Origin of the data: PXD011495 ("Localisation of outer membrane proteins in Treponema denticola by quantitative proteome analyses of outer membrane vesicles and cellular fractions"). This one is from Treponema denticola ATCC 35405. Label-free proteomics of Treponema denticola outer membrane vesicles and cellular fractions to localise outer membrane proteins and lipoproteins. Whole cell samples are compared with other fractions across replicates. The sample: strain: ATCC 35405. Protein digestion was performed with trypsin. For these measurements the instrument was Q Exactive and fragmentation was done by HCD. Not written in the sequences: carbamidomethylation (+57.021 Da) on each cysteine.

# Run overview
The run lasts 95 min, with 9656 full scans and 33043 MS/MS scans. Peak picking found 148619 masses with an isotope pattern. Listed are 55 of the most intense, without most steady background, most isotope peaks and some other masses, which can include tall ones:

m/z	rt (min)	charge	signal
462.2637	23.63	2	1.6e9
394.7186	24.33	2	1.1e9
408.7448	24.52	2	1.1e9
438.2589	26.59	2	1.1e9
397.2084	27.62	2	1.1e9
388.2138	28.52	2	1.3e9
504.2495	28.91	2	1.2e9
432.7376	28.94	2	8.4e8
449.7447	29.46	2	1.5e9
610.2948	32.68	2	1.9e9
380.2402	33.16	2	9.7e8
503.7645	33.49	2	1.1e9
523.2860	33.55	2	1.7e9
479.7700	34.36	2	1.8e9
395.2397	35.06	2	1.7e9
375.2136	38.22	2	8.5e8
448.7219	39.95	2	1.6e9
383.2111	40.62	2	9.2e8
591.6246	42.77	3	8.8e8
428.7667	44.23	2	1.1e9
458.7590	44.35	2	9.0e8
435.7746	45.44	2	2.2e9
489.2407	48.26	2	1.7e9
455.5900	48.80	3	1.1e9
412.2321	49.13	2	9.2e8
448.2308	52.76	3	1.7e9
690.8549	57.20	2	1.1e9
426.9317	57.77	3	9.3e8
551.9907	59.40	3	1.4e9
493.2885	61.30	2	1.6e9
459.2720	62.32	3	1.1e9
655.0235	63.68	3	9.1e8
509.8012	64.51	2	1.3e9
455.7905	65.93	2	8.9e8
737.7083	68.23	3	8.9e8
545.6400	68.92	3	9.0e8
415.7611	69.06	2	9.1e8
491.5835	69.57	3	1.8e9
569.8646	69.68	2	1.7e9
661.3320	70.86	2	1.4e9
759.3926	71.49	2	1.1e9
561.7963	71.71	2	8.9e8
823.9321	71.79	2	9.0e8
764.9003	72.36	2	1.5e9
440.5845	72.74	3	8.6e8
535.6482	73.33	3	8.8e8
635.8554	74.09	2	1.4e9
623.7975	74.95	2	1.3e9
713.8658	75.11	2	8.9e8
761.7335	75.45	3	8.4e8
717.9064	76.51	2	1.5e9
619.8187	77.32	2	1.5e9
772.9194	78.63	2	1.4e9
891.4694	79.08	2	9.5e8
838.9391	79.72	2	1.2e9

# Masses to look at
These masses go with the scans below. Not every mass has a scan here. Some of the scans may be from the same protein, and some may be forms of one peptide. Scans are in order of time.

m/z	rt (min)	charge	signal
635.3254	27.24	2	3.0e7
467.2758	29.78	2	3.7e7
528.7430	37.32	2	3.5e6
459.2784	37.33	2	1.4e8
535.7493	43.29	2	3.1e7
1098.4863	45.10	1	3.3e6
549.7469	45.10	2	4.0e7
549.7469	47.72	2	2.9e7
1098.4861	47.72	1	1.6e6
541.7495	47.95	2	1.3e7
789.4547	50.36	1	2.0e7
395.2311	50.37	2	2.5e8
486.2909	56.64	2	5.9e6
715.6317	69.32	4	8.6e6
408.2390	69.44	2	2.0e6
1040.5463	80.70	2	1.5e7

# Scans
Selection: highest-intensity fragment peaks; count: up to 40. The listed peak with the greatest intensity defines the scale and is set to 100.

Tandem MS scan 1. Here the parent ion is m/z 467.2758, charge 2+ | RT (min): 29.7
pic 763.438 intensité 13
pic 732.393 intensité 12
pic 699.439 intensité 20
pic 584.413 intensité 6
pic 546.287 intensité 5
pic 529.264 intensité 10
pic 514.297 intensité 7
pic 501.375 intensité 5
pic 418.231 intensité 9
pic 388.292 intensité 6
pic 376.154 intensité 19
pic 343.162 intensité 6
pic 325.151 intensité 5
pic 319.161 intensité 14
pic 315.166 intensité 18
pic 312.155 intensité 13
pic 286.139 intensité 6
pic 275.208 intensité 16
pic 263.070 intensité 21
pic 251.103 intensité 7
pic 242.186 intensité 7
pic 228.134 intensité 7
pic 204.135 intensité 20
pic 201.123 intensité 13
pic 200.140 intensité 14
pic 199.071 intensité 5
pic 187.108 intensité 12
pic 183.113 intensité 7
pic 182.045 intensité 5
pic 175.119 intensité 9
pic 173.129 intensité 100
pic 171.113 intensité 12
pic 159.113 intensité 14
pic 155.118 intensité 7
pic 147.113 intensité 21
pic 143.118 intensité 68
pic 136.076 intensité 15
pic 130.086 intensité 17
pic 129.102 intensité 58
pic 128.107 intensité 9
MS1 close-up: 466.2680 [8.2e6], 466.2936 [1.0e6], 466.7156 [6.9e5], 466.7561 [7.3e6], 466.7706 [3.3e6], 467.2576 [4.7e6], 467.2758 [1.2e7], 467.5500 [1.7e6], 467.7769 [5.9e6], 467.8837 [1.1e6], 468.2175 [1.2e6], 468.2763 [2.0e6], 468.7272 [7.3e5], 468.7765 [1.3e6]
Labelled peaks: 129.10 = y1-H2O; 130.09 = y1-NH3; 143.12 = a2; 147.11 = y1; 171.11 = b2; 275.21 = y2; 286.14 = b3; 376.15 = internal-DM[+15.9949]L; 388.29 = y3; 501.38 = y4; 584.41 = y5-CH4SO; 699.44 = y6-CH4SO; 763.44 = y6
Potential peptides:
- AVDM[+15.9949]LIKK | 0.99

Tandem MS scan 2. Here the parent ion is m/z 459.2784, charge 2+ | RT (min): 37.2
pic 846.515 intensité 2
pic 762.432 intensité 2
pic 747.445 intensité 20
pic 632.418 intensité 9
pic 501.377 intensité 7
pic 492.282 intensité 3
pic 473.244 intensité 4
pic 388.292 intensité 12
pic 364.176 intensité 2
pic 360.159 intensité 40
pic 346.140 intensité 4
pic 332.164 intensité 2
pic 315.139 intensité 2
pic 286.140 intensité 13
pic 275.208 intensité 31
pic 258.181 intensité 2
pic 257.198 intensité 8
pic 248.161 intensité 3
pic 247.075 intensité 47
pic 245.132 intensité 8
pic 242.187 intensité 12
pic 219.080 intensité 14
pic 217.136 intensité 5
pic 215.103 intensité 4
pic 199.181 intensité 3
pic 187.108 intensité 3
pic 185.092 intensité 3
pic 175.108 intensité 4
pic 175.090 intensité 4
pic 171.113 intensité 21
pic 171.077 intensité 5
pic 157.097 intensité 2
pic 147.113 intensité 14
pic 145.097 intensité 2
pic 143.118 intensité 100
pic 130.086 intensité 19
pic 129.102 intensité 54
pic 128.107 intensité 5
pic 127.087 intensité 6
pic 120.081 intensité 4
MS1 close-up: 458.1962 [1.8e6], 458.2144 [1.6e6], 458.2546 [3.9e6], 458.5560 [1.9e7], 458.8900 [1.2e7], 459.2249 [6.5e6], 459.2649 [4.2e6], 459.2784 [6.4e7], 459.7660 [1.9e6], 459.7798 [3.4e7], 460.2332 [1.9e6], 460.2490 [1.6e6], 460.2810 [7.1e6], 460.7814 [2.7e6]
Relative to scan 1, the neutral mass is about 15.99 Da lighter. The peaks in common include that scan's b2, b3, y1, y2, y3 and y4. Moved by the same mass: that scan's y6 to 747.45.
Labelled peaks: 129.10 = y1-H2O; 130.09 = y1-NH3; 143.12 = a2; 147.11 = y1; 171.11 = b2; 187.11 = internal-VD-CO; 215.10 = internal-VD; 217.14 = internal-ML-CO; 219.08 = internal-DM-CO; 242.19 = internal-IK; 245.13 = internal-ML; 247.08 = internal-DM; 257.20 = y2-H2O; 258.18 = y2-NH3; 275.21 = y2; 286.14 = b3; 360.16 = internal-DML; 388.29 = y3; 473.24 = internal-DMLI; 501.38 = y4; 632.42 = y5; 747.45 = y6; 846.52 = y7
Potential peptides:
- AVDMLIKK | 0.99

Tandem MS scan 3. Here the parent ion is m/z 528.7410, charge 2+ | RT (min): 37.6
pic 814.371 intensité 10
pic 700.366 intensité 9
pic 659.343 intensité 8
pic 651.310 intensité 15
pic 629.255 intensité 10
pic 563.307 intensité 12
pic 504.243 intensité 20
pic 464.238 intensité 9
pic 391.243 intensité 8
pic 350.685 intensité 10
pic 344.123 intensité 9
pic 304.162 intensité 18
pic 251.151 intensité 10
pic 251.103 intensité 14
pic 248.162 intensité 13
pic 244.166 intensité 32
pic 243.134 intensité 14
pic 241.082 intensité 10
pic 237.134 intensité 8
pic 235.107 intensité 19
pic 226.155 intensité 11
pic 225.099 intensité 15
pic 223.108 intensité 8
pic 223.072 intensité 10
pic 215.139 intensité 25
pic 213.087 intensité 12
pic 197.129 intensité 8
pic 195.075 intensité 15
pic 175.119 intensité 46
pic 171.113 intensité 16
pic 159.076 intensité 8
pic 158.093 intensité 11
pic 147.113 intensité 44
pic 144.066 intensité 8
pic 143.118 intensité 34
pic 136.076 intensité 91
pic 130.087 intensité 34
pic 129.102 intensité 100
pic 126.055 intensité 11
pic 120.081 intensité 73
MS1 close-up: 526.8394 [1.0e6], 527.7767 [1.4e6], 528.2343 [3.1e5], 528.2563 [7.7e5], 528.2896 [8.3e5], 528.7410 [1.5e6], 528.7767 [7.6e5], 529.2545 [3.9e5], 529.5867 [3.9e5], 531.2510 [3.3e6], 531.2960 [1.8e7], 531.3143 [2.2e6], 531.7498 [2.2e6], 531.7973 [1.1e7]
Labelled peaks: 120.08 = immonium F; 136.08 = immonium Y; 158.09 = y1-NH3; 175.12 = y1; 225.10 = b2-H2O; 304.16 = y2; 504.24 = y4; 651.31 = y5; 814.37 = y6
Potential peptides:
- QNYFAEER | 0.99

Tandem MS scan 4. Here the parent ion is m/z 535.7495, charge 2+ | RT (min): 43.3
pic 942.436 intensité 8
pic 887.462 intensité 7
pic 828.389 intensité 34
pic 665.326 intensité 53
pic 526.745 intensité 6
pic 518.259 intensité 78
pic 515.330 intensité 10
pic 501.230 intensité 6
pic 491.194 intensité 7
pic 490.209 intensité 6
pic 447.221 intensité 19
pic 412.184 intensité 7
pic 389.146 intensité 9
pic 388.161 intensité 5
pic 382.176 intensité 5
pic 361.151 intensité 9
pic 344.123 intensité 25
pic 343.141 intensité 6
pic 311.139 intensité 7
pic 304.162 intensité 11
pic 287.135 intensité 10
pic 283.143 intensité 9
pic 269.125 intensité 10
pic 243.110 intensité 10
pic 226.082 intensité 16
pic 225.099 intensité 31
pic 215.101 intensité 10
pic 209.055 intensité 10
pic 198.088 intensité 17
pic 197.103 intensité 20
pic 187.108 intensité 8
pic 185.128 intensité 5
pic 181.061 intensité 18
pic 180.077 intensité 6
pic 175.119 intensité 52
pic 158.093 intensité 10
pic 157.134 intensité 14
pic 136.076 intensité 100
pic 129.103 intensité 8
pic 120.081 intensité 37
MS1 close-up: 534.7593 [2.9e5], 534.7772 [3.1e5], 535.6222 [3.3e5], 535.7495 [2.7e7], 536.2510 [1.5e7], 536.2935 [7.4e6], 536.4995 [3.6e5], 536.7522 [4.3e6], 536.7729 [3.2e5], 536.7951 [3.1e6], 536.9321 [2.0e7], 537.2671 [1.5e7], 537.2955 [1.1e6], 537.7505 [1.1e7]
Against scan 3, the neutral mass is about 14.02 Da heavier. The peaks in common include that scan's y1 and y2. Shifted by that mass: that scan's y4 to 518.26, y5 to 665.33, y6 to 828.39.
Labelled peaks: 120.08 = immonium F; 136.08 = immonium Y; 158.09 = y1-NH3; 175.12 = y1; 187.11 = internal-AE[+14.0157]-CO; 215.10 = internal-AE[+14.0157]; 225.10 = b2-H2O; 226.08 = b2-NH3; 243.11 = b2; 283.14 = internal-YF-CO; 287.14 = y2-NH3; 304.16 = y2; 311.14 = internal-YF; 382.18 = internal-YFA; 388.16 = b3-H2O; 389.15 = b3-NH3; 447.22 = y3; 501.23 = y4-NH3; 518.26 = y4; 526.75 = precursor-H2O^2+; 665.33 = y5; 828.39 = y6; 942.44 = y7
Potential peptides:
- QNYFAE[+14.0157]ER | 0.90

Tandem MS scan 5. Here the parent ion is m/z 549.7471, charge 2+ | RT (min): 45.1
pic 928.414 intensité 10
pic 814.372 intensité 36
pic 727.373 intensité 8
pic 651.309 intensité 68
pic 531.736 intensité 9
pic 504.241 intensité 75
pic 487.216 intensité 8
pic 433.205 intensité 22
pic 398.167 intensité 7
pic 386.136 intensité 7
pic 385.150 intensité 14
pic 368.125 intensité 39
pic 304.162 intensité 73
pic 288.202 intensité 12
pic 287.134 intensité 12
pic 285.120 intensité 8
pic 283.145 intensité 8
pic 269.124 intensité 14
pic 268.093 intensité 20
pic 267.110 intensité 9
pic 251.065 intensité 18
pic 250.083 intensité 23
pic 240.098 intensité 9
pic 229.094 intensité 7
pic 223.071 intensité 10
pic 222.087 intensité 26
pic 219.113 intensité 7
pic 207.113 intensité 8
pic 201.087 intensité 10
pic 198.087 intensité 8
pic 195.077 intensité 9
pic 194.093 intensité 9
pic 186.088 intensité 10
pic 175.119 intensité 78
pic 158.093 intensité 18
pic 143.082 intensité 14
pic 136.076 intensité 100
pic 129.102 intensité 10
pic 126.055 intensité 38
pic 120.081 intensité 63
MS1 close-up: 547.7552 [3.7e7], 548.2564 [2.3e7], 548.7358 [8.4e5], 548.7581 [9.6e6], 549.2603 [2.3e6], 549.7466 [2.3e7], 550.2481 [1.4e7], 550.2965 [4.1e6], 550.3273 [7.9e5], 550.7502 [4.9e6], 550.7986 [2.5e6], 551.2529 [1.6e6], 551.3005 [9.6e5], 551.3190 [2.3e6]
Against scan 3, this peptide measures about 42.01 Da heavier. Shared peaks include that scan's y1, y2, y4, y5 and y6.
Labelled peaks: 120.08 = immonium F; 136.08 = immonium Y; 143.08 = a1; 158.09 = y1-NH3; 175.12 = y1; 201.09 = internal-AE; 219.11 = internal-FA; 267.11 = b2-H2O; 268.09 = b2-NH3; 285.12 = b2; 287.13 = y2-NH3; 304.16 = y2; 433.21 = y3; 487.22 = y4-NH3; 504.24 = y4; 651.31 = y5; 814.37 = y6; 928.41 = y7
Potential peptides:
- [+42.0106]-QNYFAEER | 0.90

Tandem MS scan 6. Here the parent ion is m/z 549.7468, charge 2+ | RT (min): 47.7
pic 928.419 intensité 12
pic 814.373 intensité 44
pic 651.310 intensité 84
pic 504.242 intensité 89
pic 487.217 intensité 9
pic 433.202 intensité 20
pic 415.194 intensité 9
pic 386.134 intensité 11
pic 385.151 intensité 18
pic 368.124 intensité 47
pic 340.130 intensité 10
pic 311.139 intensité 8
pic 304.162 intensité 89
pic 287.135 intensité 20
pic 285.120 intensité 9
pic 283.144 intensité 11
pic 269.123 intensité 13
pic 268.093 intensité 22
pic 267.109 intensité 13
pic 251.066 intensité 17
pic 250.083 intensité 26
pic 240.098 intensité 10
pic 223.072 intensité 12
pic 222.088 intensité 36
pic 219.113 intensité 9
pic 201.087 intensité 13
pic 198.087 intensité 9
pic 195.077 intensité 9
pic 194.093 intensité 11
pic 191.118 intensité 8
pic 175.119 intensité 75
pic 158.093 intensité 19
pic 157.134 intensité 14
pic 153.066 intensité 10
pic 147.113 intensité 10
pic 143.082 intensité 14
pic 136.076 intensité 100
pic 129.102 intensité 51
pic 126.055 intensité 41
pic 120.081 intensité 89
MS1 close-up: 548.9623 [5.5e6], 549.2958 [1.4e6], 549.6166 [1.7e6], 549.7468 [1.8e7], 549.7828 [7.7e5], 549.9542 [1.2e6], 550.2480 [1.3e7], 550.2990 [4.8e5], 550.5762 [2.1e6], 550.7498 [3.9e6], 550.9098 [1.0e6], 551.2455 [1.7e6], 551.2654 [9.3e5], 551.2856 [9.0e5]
Same precursor as scan 5, but 3 min later. The peaks in common include that scan's b2, y1, y2, y3, y4, y5, y6 and y7.
Labelled peaks: 120.08 = immonium F; 136.08 = immonium Y; 143.08 = a1; 158.09 = y1-NH3; 175.12 = y1; 191.12 = internal-FA-CO; 201.09 = internal-AE; 219.11 = internal-FA; 267.11 = b2-H2O; 268.09 = b2-NH3; 283.14 = internal-YF-CO; 285.12 = b2; 287.14 = y2-NH3; 304.16 = y2; 311.14 = internal-YF; 415.19 = y3-H2O; 433.20 = y3; 487.22 = y4-NH3; 504.24 = y4; 651.31 = y5; 814.37 = y6; 928.42 = y7
Potential peptides:
- [+42.0106]-QNYFAEER | 0.90

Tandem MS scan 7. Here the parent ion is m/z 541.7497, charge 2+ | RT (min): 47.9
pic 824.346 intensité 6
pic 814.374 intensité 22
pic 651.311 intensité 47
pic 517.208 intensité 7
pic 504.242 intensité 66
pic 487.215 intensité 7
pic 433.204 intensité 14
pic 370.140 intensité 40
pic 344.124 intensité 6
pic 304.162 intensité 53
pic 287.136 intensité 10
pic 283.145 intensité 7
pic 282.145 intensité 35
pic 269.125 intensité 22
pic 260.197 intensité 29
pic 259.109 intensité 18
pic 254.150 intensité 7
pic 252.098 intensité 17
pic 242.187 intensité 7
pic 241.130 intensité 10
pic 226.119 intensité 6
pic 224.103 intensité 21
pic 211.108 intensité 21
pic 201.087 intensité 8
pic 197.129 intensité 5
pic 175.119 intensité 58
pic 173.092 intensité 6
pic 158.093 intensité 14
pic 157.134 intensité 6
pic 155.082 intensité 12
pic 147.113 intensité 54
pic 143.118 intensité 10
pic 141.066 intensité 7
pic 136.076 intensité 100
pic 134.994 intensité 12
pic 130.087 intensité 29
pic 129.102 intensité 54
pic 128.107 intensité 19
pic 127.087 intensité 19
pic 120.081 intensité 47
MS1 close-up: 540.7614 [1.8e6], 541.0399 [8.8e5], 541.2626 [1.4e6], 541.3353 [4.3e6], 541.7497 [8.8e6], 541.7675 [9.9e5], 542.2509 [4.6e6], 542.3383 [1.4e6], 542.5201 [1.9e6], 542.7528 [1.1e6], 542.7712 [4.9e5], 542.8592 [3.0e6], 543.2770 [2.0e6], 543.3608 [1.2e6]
Against scan 3, the neutral mass is about 26.02 Da heavier. The peaks in common include scan 3's y1, y2, y4, y5 and y6.
Labelled peaks: 120.08 = immonium F; 127.09 = a1; 136.08 = immonium Y; 155.08 = b1; 158.09 = y1-NH3; 173.09 = internal-AE-CO; 175.12 = y1; 201.09 = internal-AE; 241.13 = a2; 252.10 = b2-NH3; 269.13 = b2; 287.14 = y2-NH3; 304.16 = y2; 433.20 = y3; 487.22 = y4-NH3; 504.24 = y4; 651.31 = y5; 814.37 = y6
Potential peptides:
- [+26.0157]-QNYFAEER | 0.90

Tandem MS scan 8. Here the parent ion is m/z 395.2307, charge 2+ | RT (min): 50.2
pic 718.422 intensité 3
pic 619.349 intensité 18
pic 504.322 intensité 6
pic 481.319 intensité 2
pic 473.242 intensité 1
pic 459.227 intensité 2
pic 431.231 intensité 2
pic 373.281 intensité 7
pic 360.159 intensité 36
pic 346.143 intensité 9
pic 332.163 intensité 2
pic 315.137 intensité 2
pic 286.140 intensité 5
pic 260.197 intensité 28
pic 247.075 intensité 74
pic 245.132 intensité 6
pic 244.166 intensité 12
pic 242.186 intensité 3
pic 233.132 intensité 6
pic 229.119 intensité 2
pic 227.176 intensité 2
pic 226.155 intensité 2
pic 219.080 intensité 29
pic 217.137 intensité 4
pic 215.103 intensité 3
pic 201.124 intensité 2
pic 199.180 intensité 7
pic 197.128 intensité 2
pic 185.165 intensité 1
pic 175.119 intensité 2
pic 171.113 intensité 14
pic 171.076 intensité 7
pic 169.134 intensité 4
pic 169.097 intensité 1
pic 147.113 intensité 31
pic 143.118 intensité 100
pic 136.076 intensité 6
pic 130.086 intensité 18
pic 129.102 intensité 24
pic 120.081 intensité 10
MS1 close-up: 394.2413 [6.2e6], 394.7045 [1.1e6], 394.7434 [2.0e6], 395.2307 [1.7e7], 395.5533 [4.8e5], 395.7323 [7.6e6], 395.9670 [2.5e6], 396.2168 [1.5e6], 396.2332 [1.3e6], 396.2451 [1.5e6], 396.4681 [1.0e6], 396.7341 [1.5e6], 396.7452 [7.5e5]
Relative to scan 2, the neutral mass is about 128.10 Da lighter. The peaks in common include scan 2's b2, b3 and y1. Shifted by that mass: scan 2's y3 to 260.20 (y2 here), y4 to 373.28 (y3 here), y5 to 504.32 (y4 here), y6 to 619.35 (y5 here), y7 to 718.42 (y6 here).
Labelled peaks: 129.10 = y1-H2O; 130.09 = y1-NH3; 143.12 = a2; 147.11 = y1; 171.11 = b2; 199.18 = internal-LI-CO; 215.10 = internal-VD; 217.14 = internal-ML-CO; 219.08 = internal-DM-CO; 227.18 = internal-LI; 242.19 = y2-H2O; 245.13 = internal-ML; 247.08 = internal-DM; 260.20 = y2; 286.14 = b3; 346.14 = internal-VDM; 360.16 = internal-DML; 373.28 = y3; 459.23 = internal-VDML; 473.24 = internal-DMLI; 504.32 = y4; 619.35 = y5; 718.42 = y6
Potential peptides:
- AVDMLIK | 0.99

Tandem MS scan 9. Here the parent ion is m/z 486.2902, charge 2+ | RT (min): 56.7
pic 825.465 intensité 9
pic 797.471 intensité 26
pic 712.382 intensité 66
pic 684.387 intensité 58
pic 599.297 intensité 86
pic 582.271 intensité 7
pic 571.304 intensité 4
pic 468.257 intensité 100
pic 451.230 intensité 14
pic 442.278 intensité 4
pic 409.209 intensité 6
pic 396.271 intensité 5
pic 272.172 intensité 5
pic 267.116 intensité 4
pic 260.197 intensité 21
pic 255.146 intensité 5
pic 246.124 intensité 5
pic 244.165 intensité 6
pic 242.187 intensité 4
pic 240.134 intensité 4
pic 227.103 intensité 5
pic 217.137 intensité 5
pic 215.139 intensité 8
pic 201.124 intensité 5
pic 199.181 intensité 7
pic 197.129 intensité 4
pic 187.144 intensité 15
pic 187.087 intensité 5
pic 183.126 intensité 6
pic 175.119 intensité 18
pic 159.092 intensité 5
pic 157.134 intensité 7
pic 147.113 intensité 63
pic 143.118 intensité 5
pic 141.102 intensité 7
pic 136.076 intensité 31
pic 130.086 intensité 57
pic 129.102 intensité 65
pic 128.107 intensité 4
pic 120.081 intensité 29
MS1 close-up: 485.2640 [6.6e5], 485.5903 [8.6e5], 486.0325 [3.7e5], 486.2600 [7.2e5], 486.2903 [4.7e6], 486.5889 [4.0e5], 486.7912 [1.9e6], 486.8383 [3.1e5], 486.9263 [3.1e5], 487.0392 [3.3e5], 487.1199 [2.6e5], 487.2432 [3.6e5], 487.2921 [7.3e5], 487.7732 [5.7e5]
Compared with scan 8, this peptide measures about 182.12 Da heavier. The peaks in common include scan 8's y1 and y2. Moved by the same mass: that scan's b3 to 468.26 (b4 here).
Labelled peaks: 129.10 = y1-H2O; 130.09 = y1-NH3; 147.11 = y1; 183.13 = b1; 242.19 = y2-H2O; 260.20 = y2; 451.23 = b4-NH3; 468.26 = b4; 571.30 = a5; 582.27 = b5-NH3; 599.30 = b5; 684.39 = a6; 712.38 = b6; 797.47 = a7; 825.47 = b7
Potential peptides:
- [+26.0157]-RAVDMLIK | 0.85

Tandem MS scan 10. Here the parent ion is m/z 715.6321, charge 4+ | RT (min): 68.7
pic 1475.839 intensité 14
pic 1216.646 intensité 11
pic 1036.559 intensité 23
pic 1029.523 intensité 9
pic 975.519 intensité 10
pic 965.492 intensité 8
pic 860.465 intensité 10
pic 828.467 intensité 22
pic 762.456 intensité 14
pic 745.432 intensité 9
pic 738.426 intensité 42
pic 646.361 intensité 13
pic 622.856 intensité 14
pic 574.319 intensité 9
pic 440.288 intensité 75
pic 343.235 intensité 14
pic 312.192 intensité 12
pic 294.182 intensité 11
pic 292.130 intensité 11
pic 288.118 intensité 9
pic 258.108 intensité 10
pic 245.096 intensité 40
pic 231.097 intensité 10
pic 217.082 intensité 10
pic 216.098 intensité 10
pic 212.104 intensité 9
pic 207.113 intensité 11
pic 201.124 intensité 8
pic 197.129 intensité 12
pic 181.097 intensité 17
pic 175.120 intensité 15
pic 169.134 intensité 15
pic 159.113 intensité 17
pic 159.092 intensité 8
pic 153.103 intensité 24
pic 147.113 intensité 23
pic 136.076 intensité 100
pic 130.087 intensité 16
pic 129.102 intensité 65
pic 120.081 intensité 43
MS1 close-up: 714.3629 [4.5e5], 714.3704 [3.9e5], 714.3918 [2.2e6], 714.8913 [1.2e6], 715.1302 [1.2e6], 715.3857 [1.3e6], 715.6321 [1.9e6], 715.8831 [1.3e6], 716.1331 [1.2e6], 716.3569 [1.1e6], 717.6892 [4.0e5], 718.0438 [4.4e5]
Labelled peaks: 120.08 = immonium F; 129.10 = y1-H2O; 130.09 = y1-NH3; 136.08 = immonium Y; 147.11 = y1; 169.13 = internal-PV-CO; 197.13 = internal-PV; 201.12 = internal-VT; 231.10 = internal-TE; 245.10 = internal-PM[+15.9949]; 258.11 = internal-GEA; 294.18 = internal-VPP; 343.24 = y3; 440.29 = y4; 646.36 = b6; 738.43 = y13^2+; 745.43 = b7; 762.46 = y7; 828.47 = b8-H2O; 860.47 = y15^2+; 975.52 = b9; 1475.84 = y13
Potential peptides:
- IKGEAFVTEYPM[+15.9949]PVFDRVPPQPPVK with an M+2 precursor | 0.90

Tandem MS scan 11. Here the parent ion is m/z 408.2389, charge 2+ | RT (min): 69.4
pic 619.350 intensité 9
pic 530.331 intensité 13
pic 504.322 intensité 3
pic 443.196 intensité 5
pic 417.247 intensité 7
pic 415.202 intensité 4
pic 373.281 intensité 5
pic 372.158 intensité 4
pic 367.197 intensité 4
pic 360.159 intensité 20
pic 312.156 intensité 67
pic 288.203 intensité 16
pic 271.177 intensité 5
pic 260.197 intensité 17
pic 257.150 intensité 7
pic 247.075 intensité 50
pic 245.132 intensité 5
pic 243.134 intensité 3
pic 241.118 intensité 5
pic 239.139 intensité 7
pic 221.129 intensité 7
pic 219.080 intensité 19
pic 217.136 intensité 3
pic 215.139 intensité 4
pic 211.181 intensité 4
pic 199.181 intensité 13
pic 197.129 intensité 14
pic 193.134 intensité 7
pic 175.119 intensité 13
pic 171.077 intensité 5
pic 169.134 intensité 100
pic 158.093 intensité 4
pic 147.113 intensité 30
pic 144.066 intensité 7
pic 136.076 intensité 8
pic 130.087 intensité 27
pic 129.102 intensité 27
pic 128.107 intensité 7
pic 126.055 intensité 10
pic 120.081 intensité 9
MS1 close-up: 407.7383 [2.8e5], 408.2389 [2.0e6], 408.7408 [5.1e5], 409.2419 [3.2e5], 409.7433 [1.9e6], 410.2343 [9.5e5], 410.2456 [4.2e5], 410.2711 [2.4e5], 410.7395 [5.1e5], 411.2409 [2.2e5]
Relative to scan 8, this peptide measures about 26.02 Da heavier. The peaks in common include scan 8's y1, y2, y3, y4 and y5. Shifted by that mass: that scan's b2 to 197.13, b3 to 312.16.
Labelled peaks: 129.10 = y1-H2O; 130.09 = y1-NH3; 147.11 = y1; 169.13 = a2; 197.13 = b2; 217.14 = internal-ML-CO; 219.08 = internal-DM-CO; 245.13 = internal-ML; 247.08 = internal-DM; 260.20 = y2; 312.16 = b3; 360.16 = internal-DML; 373.28 = y3; 415.20 = a4; 443.20 = b4; 504.32 = y4; 619.35 = y5
Potential peptides:
- [+26.0157]-AVDMLIK | 0.90

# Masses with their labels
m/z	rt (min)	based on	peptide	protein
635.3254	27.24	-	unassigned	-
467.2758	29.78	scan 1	AVDM[+15.9949]LIKK	grdB-2
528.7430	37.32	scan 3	QNYFAEER	grdB-2
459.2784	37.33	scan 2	AVDMLIKK	grdB-2
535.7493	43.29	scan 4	QNYFAE[+14.0157]ER	grdB-2
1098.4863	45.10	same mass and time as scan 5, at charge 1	[+42.0106]-QNYFAEER	grdB-2
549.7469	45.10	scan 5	[+42.0106]-QNYFAEER	grdB-2
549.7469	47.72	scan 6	[+42.0106]-QNYFAEER	grdB-2
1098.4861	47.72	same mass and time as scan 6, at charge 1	[+42.0106]-QNYFAEER	grdB-2
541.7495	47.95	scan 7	[+26.0157]-QNYFAEER	grdB-2
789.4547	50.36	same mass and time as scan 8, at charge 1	AVDMLIK	grdB-2
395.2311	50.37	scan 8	AVDMLIK	grdB-2
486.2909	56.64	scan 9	[+26.0157]-RAVDMLIK	grdB-2
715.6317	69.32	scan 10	IKGEAFVTEYPM[+15.9949]PVFDRVPPQPPVK with an M+2 precursor	grdB-2
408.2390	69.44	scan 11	[+26.0157]-AVDMLIK	grdB-2
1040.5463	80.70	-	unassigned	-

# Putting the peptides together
- Scans 1, 2, 3, 4, 5, 6, 7, 8, 9, 10 and 11: 5 peptides of Glycine reductase complex selenoprotein GrdB2 (grdB-2, Q73KU8). These scans cover residues 177-184 and 188-221 of its 431 residues.